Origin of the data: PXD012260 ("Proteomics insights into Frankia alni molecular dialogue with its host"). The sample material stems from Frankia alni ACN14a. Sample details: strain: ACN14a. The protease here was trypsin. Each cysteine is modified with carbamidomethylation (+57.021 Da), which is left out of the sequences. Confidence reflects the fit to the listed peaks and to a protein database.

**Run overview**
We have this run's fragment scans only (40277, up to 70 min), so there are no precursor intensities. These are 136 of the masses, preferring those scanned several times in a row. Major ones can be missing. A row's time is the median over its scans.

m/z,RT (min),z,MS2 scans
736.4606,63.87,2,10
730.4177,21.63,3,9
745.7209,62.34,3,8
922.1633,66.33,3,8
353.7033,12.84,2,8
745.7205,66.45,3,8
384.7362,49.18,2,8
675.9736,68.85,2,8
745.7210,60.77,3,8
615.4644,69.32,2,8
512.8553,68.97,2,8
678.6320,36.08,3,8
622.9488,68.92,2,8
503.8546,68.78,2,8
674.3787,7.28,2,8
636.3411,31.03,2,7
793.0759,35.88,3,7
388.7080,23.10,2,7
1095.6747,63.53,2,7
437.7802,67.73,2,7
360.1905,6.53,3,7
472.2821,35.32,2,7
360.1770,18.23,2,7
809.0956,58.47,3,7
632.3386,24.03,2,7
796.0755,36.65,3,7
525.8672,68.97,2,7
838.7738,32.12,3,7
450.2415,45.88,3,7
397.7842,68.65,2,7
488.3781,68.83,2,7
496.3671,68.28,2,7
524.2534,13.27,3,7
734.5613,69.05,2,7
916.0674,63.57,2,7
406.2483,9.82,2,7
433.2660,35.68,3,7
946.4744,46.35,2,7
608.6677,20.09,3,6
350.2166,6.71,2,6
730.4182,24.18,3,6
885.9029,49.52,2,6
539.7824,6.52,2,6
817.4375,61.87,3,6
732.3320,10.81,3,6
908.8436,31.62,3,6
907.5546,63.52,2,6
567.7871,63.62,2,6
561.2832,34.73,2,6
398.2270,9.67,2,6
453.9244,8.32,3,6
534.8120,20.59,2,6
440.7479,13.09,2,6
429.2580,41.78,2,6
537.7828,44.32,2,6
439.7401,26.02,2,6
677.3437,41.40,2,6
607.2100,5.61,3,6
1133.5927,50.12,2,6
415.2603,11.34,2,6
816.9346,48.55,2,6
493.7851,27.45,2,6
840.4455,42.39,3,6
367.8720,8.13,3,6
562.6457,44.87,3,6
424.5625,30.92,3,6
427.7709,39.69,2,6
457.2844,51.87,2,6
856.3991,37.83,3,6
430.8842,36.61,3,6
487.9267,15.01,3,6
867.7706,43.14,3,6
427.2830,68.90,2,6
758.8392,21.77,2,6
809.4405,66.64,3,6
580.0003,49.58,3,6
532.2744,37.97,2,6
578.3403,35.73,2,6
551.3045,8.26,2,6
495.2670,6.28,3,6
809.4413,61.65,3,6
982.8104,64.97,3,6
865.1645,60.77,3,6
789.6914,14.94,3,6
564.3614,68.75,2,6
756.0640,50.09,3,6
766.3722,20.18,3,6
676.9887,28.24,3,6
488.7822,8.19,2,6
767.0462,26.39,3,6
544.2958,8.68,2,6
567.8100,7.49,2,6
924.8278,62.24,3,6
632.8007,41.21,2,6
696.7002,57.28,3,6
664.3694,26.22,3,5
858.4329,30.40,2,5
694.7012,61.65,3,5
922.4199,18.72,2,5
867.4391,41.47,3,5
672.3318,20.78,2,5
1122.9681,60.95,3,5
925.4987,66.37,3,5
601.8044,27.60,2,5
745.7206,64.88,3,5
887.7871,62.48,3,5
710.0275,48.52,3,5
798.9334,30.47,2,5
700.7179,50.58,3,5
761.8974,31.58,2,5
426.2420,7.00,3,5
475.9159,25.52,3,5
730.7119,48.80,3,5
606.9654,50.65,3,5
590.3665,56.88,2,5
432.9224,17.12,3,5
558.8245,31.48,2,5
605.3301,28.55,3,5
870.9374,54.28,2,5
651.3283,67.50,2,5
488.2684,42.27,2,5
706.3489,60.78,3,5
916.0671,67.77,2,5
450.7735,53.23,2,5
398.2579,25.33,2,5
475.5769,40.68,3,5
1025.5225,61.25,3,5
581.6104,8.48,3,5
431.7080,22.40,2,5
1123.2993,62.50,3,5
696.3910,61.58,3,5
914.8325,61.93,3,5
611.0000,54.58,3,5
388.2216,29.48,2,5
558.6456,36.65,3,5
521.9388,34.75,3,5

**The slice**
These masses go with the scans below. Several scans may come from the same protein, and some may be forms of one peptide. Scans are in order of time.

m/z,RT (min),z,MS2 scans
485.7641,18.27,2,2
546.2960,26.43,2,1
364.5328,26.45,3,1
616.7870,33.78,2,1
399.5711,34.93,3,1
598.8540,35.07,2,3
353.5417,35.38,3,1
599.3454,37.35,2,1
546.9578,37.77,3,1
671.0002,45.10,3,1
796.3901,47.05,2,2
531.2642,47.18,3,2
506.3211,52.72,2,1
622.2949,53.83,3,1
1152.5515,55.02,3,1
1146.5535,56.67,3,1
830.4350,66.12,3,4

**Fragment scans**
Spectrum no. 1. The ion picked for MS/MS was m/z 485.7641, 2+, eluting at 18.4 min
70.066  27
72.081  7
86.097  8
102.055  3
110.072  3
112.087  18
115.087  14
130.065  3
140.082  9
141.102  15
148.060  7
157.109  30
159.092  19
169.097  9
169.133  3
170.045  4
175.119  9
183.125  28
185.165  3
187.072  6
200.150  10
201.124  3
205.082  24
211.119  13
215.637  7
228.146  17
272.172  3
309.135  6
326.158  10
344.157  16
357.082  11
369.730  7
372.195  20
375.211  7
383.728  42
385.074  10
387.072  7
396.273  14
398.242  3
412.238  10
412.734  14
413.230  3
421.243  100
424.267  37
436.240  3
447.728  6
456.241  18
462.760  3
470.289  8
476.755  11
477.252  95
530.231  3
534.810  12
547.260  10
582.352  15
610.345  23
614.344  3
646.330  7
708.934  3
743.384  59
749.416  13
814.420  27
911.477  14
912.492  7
Ion assignments: y1 at 148.060; y2 at 205.082; y4 at 547.260; y5 at 646.330; y6 at 743.384; y6++ at 372.195; y7 at 814.420; b2 at 228.146; b4 at 424.267; b5 at 610.345; b6++ at 383.728; b7++ at 412.238; y2-H2O at 187.072; y3-NH3 at 344.157; y4-NH3 at 530.231; b2-NH3 at 211.119; b6-NH3 at 749.416; b6-NH3++ at 375.211; a2 at 200.150; a4 at 396.273; a5 at 582.352; parent-H2O++ at 476.755; parent-NH3++ at 477.252; int. AP-CO at 141.102; int. AP at 169.097; imm P at 70.066; imm V at 72.081; imm E at 102.055; imm R-NH3 at 112.087; imm W at 159.092
First choice: RAPVWRGE
Conf.: 0.99
Protein: Enoyl-CoA hydratase (FRAAL3799, Q0RJ70)

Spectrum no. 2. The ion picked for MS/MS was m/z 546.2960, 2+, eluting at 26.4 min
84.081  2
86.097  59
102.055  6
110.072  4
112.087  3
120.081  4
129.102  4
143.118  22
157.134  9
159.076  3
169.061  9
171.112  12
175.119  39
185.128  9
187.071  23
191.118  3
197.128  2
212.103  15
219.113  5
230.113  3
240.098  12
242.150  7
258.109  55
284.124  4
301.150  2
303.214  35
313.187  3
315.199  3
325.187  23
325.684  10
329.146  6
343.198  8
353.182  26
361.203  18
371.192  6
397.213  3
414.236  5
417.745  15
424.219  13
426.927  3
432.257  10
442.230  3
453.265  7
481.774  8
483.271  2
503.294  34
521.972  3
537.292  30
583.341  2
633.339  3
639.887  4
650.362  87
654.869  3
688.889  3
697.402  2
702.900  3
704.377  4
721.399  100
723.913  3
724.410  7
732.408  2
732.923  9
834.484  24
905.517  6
Ion assignments: y1 at 175.119; y2 at 303.214; y3 at 432.257; y4 at 503.294; y5 at 650.362; y5++ at 325.684; y6 at 721.399; y6++ at 361.203; y7 at 834.484; y7++ at 417.745; y8 at 905.517; y8++ at 453.265; y9++ at 481.774; b2 at 187.071; b3 at 258.109; b4 at 371.192; b5 at 442.230; y5-NH3 at 633.339; y6-NH3 at 704.377; b2-H2O at 169.061; b3-H2O at 240.098; b4-H2O at 353.182; b5-H2O at 424.219; a1 at 102.055; a2 at 159.076; a3 at 230.113; a4 at 343.198; a5 at 414.236; parent-H2O++ at 537.292; int. AL-CO at 157.134; int. AL at 185.128; int. AF-CO at 191.118; int. AF at 219.113; int. GAL at 242.150; int. GALA at 313.187; imm K-NH3 at 84.081; imm L/I at 86.097; imm R-NH3 at 112.087; imm F at 120.081
First choice: EGALAFAEKR
Conf.: 0.99
Protein: Enoyl-CoA hydratase (FRAAL3799, Q0RJ70)

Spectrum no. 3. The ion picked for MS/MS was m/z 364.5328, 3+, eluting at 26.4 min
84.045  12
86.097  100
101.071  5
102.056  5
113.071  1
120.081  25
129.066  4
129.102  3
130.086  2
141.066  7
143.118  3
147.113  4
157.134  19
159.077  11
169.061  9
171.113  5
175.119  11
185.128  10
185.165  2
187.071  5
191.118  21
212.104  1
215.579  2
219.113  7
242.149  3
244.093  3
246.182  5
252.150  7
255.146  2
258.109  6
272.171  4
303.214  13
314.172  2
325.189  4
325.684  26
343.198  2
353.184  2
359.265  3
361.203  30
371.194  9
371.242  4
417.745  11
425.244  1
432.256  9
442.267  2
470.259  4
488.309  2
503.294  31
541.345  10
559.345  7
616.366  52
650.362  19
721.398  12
Same neutral mass as scan 2, at another charge and at about the same time. Recurring here: that scan's y2, y3, y4, y5, y5++, y6, y6++ and y7++.
Ion assignments: y1 at 175.119; y2 at 303.214; y3 at 432.256; y4 at 503.294; y4++ at 252.150; y5 at 650.362; y5++ at 325.684; y6 at 721.398; y6++ at 361.203; y7++ at 417.745; b2 at 187.071; b3 at 258.109; b4 at 371.194; b2-H2O at 169.061; b4-H2O at 353.184; a1 at 102.056; a2 at 159.077; a4 at 343.198; int. GA-CO at 101.071; int. GA at 129.066; int. AL-CO at 157.134; int. AL at 185.128; int. AF-CO at 191.118; int. AF at 219.113; imm E-H2O at 84.045; imm L/I at 86.097; imm F at 120.081
First choice: EGALAFAEKR
Conf.: 0.99
Protein: Enoyl-CoA hydratase (FRAAL3799, Q0RJ70)
Probably co-isolated: IGAELVK (2+), giving y1 at 147.113; b2 at 171.113; b3 at 242.149; y2 at 246.182; y3 at 359.265; y4 at 488.309; y5 at 559.345; y6 at 616.366

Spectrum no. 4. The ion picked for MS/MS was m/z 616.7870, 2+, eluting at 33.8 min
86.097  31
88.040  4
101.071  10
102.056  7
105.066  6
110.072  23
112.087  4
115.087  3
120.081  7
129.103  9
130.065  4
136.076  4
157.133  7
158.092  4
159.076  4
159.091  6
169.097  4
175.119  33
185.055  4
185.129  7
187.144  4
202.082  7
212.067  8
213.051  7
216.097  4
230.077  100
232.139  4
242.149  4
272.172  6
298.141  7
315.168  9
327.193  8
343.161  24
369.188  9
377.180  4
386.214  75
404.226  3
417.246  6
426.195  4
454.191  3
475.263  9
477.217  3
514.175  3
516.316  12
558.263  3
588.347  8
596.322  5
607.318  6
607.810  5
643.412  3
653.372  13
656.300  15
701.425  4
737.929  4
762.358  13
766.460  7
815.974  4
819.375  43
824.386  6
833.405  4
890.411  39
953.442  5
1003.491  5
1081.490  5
Ion assignments: y1 at 175.119; y3 at 386.214; y5 at 558.263; y7 at 762.358; y8 at 819.375; y9 at 890.411; y10 at 1003.491; b2 at 230.077; b3 at 343.161; y1-NH3 at 158.092; y3-NH3 at 369.188; b2-H2O at 212.067; b2-NH3 at 213.051; b5-NH3 at 454.191; a1 at 88.040; a2 at 202.082; a3 at 315.168; int. IA-CO at 157.133; int. IA at 185.129; int. IAG at 242.149; imm L/I at 86.097; imm R-NH3 at 112.087; imm F at 120.081
First choice: DNIAGFGGDPNR
Conf.: 0.99
Protein: Carboxylic ester hydrolase (FRAAL0320, Q0RTV2)
Probably co-isolated: SAERPDPAEQLHVLER (3+), giving b2 at 159.076; y3 at 417.246; y4 at 516.316; y5 at 653.372; b6 at 656.300; y6 at 766.460; b8 at 824.386; b10 at 1081.490

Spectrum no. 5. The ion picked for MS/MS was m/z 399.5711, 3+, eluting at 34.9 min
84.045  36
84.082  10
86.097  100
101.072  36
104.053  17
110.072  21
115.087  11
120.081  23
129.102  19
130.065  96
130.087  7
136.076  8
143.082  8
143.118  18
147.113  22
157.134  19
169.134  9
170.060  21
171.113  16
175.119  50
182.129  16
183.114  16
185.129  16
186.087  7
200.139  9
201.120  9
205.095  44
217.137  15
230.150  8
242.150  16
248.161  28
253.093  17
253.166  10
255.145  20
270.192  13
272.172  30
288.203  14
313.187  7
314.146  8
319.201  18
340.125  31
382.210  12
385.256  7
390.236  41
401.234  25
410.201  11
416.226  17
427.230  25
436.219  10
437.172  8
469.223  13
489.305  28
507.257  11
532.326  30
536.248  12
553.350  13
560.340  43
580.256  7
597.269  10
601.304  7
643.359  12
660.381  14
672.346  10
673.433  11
Ion assignments: y1 at 147.113; y2 at 248.161; y3 at 319.201; y4 at 390.236; y5 at 489.305; y6 at 560.340; b2 at 185.129; b5 at 427.230; y1-H2O at 129.102; y1-NH3 at 130.087; y2-H2O at 230.150; b5-NH3 at 410.201; b6-NH3 at 507.257; a2 at 157.134; int. AVA at 242.150; int. AVAA at 313.187; int. AANG at 314.146; int. NGPL at 382.210; imm K-NH3 at 84.082; imm L/I at 86.097
First choice: IAANGPLAVAATK
Conf.: 0.99
Protein: Enoyl-CoA hydratase (FRAAL3799, Q0RJ70)

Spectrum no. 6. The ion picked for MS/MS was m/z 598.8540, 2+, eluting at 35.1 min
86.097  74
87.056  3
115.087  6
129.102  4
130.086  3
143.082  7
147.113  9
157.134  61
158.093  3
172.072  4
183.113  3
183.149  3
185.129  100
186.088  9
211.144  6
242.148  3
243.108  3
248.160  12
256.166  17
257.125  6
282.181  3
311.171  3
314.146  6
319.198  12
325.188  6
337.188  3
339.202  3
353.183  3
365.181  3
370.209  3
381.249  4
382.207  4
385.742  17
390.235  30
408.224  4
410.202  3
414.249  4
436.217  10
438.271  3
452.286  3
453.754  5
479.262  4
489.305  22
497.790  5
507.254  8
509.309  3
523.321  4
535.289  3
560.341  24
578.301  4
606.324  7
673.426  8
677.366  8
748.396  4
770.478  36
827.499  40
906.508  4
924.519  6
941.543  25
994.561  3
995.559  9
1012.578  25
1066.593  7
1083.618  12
Same neutral mass as scan 5, at another charge and at about the same time. Shared peaks include scan 5's b2, y1, y2, y3, y4, y5 and y6.
Ion assignments: y1 at 147.113; y2 at 248.160; y3 at 319.198; y4 at 390.235; y5 at 489.305; y6 at 560.341; y7 at 673.426; y8 at 770.478; y8++ at 385.742; y9 at 827.499; y9++ at 414.249; y10 at 941.543; y11 at 1012.578; y12 at 1083.618; b2 at 185.129; b3 at 256.166; b4 at 370.209; y1-H2O at 129.102; y1-NH3 at 130.086; y10-NH3 at 924.519; y11-H2O at 994.561; y11-NH3 at 995.559; y11-H2O++ at 497.790; y12-NH3 at 1066.593; b4-NH3 at 353.183; b5-NH3 at 410.202; b6-NH3 at 507.254; a2 at 157.134; int. AA-CO at 115.087; int. AA at 143.082; int. AN-CO at 158.093; int. NG at 172.072; int. PL-CO at 183.149; int. AN at 186.088; int. PL at 211.144; int. AVA at 242.148; int. ANG at 243.108; int. AAN at 257.125; int. PLA at 282.181; int. AANG at 314.146; int. GPLA at 339.202; int. PLAV at 381.249; int. NGPL at 382.207; int. PLAVA at 452.286; int. PLAVAA at 523.321; imm L/I at 86.097; imm N at 87.056
First choice: IAANGPLAVAATK
Conf.: 0.99
Protein: Enoyl-CoA hydratase (FRAAL3799, Q0RJ70)

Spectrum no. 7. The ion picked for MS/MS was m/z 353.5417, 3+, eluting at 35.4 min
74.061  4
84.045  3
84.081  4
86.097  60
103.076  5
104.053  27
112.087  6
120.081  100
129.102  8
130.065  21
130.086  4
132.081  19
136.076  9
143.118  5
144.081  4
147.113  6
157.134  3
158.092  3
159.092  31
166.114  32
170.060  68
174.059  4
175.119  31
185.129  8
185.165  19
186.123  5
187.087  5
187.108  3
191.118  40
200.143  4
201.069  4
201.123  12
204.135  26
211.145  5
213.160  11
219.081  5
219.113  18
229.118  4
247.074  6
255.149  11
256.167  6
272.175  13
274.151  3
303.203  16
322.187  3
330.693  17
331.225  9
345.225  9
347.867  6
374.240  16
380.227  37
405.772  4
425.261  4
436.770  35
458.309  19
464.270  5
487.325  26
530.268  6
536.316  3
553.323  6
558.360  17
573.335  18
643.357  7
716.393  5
Ion assignments: y1 at 175.119; y2++ at 166.114; y4++ at 274.151; y5++ at 330.693; y6++ at 380.227; y7++ at 436.770; y1-NH3 at 158.092; y4-NH3 at 530.268; y5-NH3 at 643.357; a2 at 272.175; parent-NH3+++ at 347.867; imm T at 74.061; imm L/I at 86.097; imm R-NH3 at 112.087; imm W at 159.092
First choice: WIVLTDRR
Conf.: 0.99
Protein: Uncharacterized protein (FRAAL1201, Q0RRF6)

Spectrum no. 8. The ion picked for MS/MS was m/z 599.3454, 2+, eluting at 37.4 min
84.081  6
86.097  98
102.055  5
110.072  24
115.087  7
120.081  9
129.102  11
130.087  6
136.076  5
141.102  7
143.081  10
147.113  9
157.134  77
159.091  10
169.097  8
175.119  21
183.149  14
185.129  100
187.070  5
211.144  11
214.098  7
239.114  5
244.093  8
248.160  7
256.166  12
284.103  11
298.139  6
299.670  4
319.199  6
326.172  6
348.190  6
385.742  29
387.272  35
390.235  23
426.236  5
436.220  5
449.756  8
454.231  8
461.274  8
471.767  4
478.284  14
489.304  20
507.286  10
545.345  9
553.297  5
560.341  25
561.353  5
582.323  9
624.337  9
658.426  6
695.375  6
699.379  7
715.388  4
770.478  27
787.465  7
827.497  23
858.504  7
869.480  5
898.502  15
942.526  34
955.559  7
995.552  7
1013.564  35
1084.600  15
Relative to scan 6, this peptide measures about 0.98 Da heavier. Shared peaks include scan 6's y2, y3, y4, y5, y6, y8, y8++ and y9. Shifted by that mass: scan 6's y10 to 942.526, y11 to 1013.564, y12 to 1084.600.
Ion assignments: y1 at 147.113; y2 at 248.160; y3 at 319.199; y4 at 390.235; y5 at 489.304; y6 at 560.341; y8 at 770.478; y8++ at 385.742; y9 at 827.497; y10 at 942.526; y10++ at 471.767; y11 at 1013.564; y11++ at 507.286; y12 at 1084.600; b2 at 185.129; b3 at 256.166; y1-H2O at 129.102; y1-NH3 at 130.087; y11-H2O at 995.552; a2 at 157.134; int. AA-CO at 115.087; int. AA at 143.081; int. PL-CO at 183.149; int. AN(deam) at 187.070; int. PL at 211.144; int. AN(deam)G at 244.093; imm K-NH3 at 84.081; imm L/I at 86.097
First choice: IAAN(deam)GPLAVAATK
Conf.: 0.99
Protein: Enoyl-CoA hydratase (FRAAL3799, Q0RJ70)

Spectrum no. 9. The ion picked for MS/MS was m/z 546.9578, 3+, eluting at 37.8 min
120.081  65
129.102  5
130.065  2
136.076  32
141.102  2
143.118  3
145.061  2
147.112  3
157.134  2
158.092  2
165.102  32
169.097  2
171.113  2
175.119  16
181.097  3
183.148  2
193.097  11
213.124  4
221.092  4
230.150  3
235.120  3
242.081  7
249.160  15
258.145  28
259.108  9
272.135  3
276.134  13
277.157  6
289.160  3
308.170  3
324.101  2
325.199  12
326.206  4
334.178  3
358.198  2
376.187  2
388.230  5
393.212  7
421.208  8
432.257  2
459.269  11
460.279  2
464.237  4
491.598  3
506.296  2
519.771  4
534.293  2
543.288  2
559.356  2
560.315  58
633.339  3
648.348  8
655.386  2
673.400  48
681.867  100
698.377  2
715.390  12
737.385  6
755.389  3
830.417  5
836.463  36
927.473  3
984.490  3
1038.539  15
Ion assignments: y1 at 175.119; y4 at 432.257; y6 at 715.390; y6++ at 358.198; y9 at 1038.539; y9++ at 519.771; y11++ at 633.339; y12++ at 681.867; b2 at 276.134; y1-NH3 at 158.092; y13-NH3++ at 737.385; b2-NH3 at 259.108; int. TGV at 258.145; int. PAR at 325.199; int. PPEP at 421.208; int. PARPPE at 648.348; imm F at 120.081
First choice: FQPARPPEPWTGVR selected as M+1
Conf.: 0.90
Protein: Carboxylic ester hydrolase (FRAAL0320, Q0RTV2)

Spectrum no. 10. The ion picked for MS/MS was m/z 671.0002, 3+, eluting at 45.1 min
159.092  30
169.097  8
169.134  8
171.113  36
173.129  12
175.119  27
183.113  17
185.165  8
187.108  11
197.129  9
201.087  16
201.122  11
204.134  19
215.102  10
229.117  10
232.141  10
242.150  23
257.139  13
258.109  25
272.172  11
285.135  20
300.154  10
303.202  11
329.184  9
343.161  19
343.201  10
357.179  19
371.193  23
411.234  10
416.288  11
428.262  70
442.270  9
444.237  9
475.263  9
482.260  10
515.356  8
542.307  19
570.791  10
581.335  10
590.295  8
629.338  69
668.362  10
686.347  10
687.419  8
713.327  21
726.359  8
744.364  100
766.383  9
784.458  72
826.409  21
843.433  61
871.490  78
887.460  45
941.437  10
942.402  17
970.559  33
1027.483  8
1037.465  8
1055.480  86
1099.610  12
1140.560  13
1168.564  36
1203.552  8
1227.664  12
Ion assignments: y1 at 175.119; y2 at 232.141; y4 at 428.262; y5 at 542.307; y6 at 629.338; y7 at 744.364; y8 at 843.433; b2 at 171.113; b3 at 300.154; b6 at 713.327; b7 at 826.409; b8 at 941.437; b10 at 1055.480; b11 at 1168.564; y4-NH3 at 411.234; y7-H2O at 726.359; b10-H2O at 1037.465; a10 at 1027.483; int. PV-CO at 169.134; int. VD-CO at 187.108; int. PV at 197.129; int. ID-CO at 201.122; int. VD at 215.102; int. ID at 229.117; int. HF-CO at 257.139; int. HF at 285.135; int. IDGG at 343.161
First choice: IGEEHFIDGGIVDSNPVGR
Conf.: 0.99
Protein: PNPLA domain-containing protein (FRAAL0742, Q0RSP5)
Probably co-isolated: IGAEVSPGDVLVGK (2+), giving y2 at 204.134; b3 at 242.150; y3 at 303.202; b4 at 371.193; y4 at 416.288; y5 at 515.356; y8 at 784.458; y9 at 871.490; y10 at 970.559; y13 at 1227.664

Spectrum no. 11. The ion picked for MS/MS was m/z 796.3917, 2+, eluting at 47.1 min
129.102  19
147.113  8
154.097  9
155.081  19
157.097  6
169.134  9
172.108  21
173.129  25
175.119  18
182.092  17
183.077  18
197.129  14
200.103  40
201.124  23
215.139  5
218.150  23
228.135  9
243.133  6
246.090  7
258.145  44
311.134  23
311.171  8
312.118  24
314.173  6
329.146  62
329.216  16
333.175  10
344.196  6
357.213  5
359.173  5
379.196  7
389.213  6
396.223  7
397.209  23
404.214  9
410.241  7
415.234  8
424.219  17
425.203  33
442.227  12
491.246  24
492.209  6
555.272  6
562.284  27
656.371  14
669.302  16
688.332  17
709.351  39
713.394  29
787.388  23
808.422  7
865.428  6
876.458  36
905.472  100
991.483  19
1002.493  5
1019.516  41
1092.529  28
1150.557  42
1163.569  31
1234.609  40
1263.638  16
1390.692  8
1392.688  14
Ion assignments: y1 at 147.113; y2 at 218.150; y3 at 333.175; y4 at 404.214; y5 at 491.246; y6 at 562.284; y7 at 709.351; y8 at 808.422; y9 at 905.472; y10 at 1019.516; y11 at 1150.557; y12 at 1263.638; y13 at 1392.688; b2 at 200.103; b3 at 329.146; b4 at 442.227; y1-H2O at 129.102; y2-NH3 at 201.124; y10-NH3 at 1002.493; y13-NH3++ at 688.332; b2-H2O at 182.092; b2-NH3 at 183.077; b3-H2O at 311.134; b3-NH3 at 312.118; b4-H2O at 424.219; b4-NH3 at 425.203; b6-H2O at 669.302; b8-H2O at 865.428; a2 at 172.108; parent-H2O++ at 787.388; int. PV-CO at 169.134; int. PV at 197.129; int. EI-CO at 215.139; int. EI at 243.133; int. MN at 246.090; int. NPV at 311.171; int. AEI at 314.173; int. PVF at 344.196; int. IMN at 359.173; int. PVFA at 415.234
First choice: QAEIMNPVFASADAK
Conf.: 0.99
Protein: Enoyl-CoA hydratase (FRAAL3799, Q0RJ70)

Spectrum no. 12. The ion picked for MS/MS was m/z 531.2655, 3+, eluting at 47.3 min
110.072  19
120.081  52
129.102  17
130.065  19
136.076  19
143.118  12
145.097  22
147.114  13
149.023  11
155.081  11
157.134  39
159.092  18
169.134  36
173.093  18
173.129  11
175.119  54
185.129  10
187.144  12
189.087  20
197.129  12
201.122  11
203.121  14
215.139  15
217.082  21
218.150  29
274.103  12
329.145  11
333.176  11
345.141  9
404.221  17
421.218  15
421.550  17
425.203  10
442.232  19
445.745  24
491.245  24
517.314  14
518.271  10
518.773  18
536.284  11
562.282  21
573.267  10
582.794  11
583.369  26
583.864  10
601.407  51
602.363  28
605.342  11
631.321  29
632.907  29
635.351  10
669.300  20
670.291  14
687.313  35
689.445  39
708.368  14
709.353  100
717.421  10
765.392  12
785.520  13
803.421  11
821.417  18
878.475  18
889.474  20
Same neutral mass as scan 11, at another charge and at about the same time. Recurring here: that scan's b3, b4, y1, y2, y3, y5, y6 and y7.
Ion assignments: y1 at 147.114; y2 at 218.150; y3 at 333.176; y5 at 491.245; y6 at 562.282; y7 at 709.353; b3 at 329.145; b4 at 442.232; b5 at 573.267; b6 at 687.313; y1-H2O at 129.102; y2-NH3 at 201.122; b4-NH3 at 425.203; b6-H2O at 669.300; b6-NH3 at 670.291; int. SAD at 274.103; int. ASAD at 345.141; imm F at 120.081
First choice: QAEIMNPVFASADAK
Conf.: 0.99
Protein: Enoyl-CoA hydratase (FRAAL3799, Q0RJ70)

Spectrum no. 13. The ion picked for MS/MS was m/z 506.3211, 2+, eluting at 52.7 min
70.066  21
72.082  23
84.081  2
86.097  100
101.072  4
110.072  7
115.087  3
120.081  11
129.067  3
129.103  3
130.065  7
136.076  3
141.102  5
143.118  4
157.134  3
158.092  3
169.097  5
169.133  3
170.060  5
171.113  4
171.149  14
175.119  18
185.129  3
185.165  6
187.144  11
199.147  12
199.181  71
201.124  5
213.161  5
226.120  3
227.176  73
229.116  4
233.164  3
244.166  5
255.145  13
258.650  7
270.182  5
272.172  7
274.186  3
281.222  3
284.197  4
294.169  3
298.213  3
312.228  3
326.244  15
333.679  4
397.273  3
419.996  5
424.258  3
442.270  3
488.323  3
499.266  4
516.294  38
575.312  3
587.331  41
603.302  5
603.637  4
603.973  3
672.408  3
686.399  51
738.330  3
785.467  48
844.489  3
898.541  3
Ion assignments: y1 at 175.119; y2 at 272.172; y4 at 516.294; y4++ at 258.650; y5 at 587.331; y5++ at 294.169; y6 at 686.399; y7 at 785.467; b2 at 227.176; b3 at 326.244; y1-NH3 at 158.092; y2-NH3 at 255.145; y4-NH3 at 499.266; a2 at 199.181; int. AP-CO at 141.102; int. VA-CO at 143.118; int. AP at 169.097; int. VA at 171.113; int. LV-CO at 185.165; int. LV at 213.161; int. VVA at 270.182; int. LVV at 312.228; imm P at 70.066; imm V at 72.082; imm L/I at 86.097; imm F at 120.081
First choice: LLVVAPFPR
Conf.: 0.99
Protein: Uncharacterized protein (FRAAL1201, Q0RRF6)

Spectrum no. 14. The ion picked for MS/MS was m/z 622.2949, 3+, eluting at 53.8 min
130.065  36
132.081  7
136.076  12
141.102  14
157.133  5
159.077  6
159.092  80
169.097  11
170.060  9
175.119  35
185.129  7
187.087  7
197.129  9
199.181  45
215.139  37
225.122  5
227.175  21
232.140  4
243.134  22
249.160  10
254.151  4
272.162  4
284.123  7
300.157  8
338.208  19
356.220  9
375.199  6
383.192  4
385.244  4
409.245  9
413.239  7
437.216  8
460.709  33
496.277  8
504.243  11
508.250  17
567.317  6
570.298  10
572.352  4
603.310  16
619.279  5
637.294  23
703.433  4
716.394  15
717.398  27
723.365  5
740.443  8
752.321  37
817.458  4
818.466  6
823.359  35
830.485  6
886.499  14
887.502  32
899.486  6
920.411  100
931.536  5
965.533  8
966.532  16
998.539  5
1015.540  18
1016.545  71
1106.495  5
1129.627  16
Ion assignments: y1 at 175.119; y3 at 437.216; y4 at 508.250; y5 at 637.294; y6 at 752.321; y7 at 823.359; y8 at 920.411; y8++ at 460.709; y9 at 1106.495; b2 at 243.134; b3 at 356.220; y5-H2O at 619.279; b2-H2O at 225.122; b3-H2O at 338.208; b4-H2O at 409.245; b5-H2O at 496.277; b6-H2O at 567.317; a2 at 215.139; int. PA-CO at 141.102; int. LA-CO at 157.133; int. AS at 159.077; int. PA at 169.097; int. LA at 185.129; int. IL-CO at 199.181; int. IL at 227.175; int. LAS-H2O at 254.151; int. LAS at 272.162; int. PAD at 284.123; int. ILAS at 385.244; imm W at 159.092
First choice: EILASASSWPADEAFDR
Conf.: 0.99
Protein: Enoyl-CoA hydratase (FRAAL3799, Q0RJ70)

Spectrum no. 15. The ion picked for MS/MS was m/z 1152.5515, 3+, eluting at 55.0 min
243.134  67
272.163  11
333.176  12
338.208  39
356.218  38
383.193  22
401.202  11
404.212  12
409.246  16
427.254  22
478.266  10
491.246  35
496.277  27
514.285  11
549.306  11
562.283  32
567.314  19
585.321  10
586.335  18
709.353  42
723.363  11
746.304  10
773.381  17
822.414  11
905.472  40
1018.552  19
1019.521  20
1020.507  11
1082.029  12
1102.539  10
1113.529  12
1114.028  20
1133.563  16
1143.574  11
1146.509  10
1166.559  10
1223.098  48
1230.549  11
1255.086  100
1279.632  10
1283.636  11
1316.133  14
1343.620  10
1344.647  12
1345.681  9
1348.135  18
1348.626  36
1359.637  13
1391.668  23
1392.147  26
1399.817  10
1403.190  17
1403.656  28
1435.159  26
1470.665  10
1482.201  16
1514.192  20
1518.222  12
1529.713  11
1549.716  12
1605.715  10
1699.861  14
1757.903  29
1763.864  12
Ion assignments: y3 at 333.176; y4 at 404.212; y5 at 491.246; y6 at 562.283; y7 at 709.353; y9 at 905.472; y10 at 1019.521; y11 at 1166.559; y12 at 1279.632; y16 at 1763.864; y20++ at 1113.529; y23++ at 1255.086; y24++ at 1348.135; y26++ at 1435.159; y27++ at 1470.665; y28++ at 1514.192; y29++ at 1549.716; b2 at 243.134; b3 at 356.218; b4 at 427.254; b5 at 514.285; b6 at 585.321; b27++ at 1482.201; y24-CH4SO++ at 1316.133; b3-H2O at 338.208; b4-H2O at 409.246; b5-H2O at 496.277; b6-H2O at 567.314; y20++ 13C at 1114.028; y24++ 13C at 1348.626
First choice: EILASASSWPADEAFDRQAEIM(ox)NPVFASADAK selected as M+2
Conf.: 0.99
Protein: Enoyl-CoA hydratase (FRAAL3799, Q0RJ70)

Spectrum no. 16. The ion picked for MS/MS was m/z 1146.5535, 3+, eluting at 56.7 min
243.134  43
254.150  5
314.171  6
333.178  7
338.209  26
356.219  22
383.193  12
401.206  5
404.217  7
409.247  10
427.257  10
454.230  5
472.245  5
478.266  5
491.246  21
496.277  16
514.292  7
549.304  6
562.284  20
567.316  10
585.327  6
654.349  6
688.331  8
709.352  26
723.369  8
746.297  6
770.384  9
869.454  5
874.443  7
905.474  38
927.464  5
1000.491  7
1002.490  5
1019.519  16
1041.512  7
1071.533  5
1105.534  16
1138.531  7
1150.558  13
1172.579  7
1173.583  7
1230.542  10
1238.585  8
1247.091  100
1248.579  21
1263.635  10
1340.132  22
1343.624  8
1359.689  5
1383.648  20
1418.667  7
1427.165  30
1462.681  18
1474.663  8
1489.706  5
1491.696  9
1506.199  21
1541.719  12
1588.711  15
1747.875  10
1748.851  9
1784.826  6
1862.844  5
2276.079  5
Compared with scan 14, this peptide measures about 1572.78 Da heavier. Shared peaks include that scan's b2 and b3. Shifted by that mass, divided by the ion's charge: that scan's y1 to 1747.875 (y16 here), y8++ to 1247.091 (y23++ here).
Ion assignments: y3 at 333.178; y4 at 404.217; y5 at 491.246; y6 at 562.284; y7 at 709.352; y9 at 905.474; y10 at 1019.519; y11 at 1150.558; y12 at 1263.635; y16 at 1747.875; y16++ at 874.443; y20++ at 1105.534; y23++ at 1247.091; y24++ at 1340.132; y25++ at 1383.648; y26++ at 1427.165; y27++ at 1462.681; y28++ at 1506.199; y29++ at 1541.719; b2 at 243.134; b3 at 356.219; b4 at 427.257; b5 at 514.292; b6 at 585.327; y10-NH3 at 1002.490; y13-NH3++ at 688.331; y23-NH3++ at 1238.585; b3-H2O at 338.209; b4-H2O at 409.247; b5-H2O at 496.277; b6-H2O at 567.316; b7-H2O at 654.349; b9-H2O at 927.464; int. AEI at 314.171
First choice: EILASASSWPADEAFDRQAEIMNPVFASADAK
Conf.: 0.99
Protein: Enoyl-CoA hydratase (FRAAL3799, Q0RJ70)
Probably co-isolated: IVNGAGGTEIARYDLTEDASTETAMVFGEVYR (3+), giving y6 at 770.384; y7 at 869.454; y8 at 1000.491; y9 at 1071.533; y10 at 1172.579; y13 at 1489.706

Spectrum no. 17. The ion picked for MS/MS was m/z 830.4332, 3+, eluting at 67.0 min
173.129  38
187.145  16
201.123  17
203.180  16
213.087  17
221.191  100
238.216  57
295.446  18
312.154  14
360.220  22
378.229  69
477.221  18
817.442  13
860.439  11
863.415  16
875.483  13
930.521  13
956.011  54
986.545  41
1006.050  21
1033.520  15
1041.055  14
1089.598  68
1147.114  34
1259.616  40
Ion assignments: none made
First choice: unknown

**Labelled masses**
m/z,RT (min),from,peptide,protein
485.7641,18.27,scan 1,RAPVWRGE,Enoyl-CoA hydratase (Q0RJ70)
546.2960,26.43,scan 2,EGALAFAEKR,Enoyl-CoA hydratase (Q0RJ70)
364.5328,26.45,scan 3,EGALAFAEKR,Enoyl-CoA hydratase (Q0RJ70)
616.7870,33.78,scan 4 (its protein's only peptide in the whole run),DNIAGFGGDPNR,Carboxylic ester hydrolase (Q0RTV2) (rests on one peptide)
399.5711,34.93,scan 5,IAANGPLAVAATK,Enoyl-CoA hydratase (Q0RJ70)
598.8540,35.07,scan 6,IAANGPLAVAATK,Enoyl-CoA hydratase (Q0RJ70)
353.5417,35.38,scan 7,WIVLTDRR,Uncharacterized protein (Q0RRF6)
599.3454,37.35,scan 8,IAAN(deam)GPLAVAATK,Enoyl-CoA hydratase (Q0RJ70)
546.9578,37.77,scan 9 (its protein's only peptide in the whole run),FQPARPPEPWTGVR selected as M+1,Carboxylic ester hydrolase (Q0RTV2) (rests on one peptide)
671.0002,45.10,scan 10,IGEEHFIDGGIVDSNPVGR,PNPLA domain-containing protein (Q0RSP5)
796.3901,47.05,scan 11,QAEIMNPVFASADAK,Enoyl-CoA hydratase (Q0RJ70)
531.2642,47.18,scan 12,QAEIMNPVFASADAK,Enoyl-CoA hydratase (Q0RJ70)
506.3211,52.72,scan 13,LLVVAPFPR,Uncharacterized protein (Q0RRF6)
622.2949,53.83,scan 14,EILASASSWPADEAFDR,Enoyl-CoA hydratase (Q0RJ70)
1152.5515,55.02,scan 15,EILASASSWPADEAFDRQAEIM(ox)NPVFASADAK selected as M+2,Enoyl-CoA hydratase (Q0RJ70)
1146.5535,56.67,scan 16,EILASASSWPADEAFDRQAEIMNPVFASADAK,Enoyl-CoA hydratase (Q0RJ70)
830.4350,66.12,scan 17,unknown,-

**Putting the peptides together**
- Scans 1, 2, 3, 5, 6, 8, 11, 12, 14, 15 and 16: 6 peptides of Enoyl-CoA hydratase (FRAAL3799, Q0RJ70). These scans cover residues 193-254 of its 254 residues.
- Scans 4 and 9: 2 peptides of Carboxylic ester hydrolase (FRAAL0320, Q0RTV2). These scans cover residues 19-32 and 177-188 of its 511 residues.
- Scans 7 and 13: 2 peptides of Uncharacterized protein (FRAAL1201, Q0RRF6). These scans cover residues 43-59 of its 117 residues.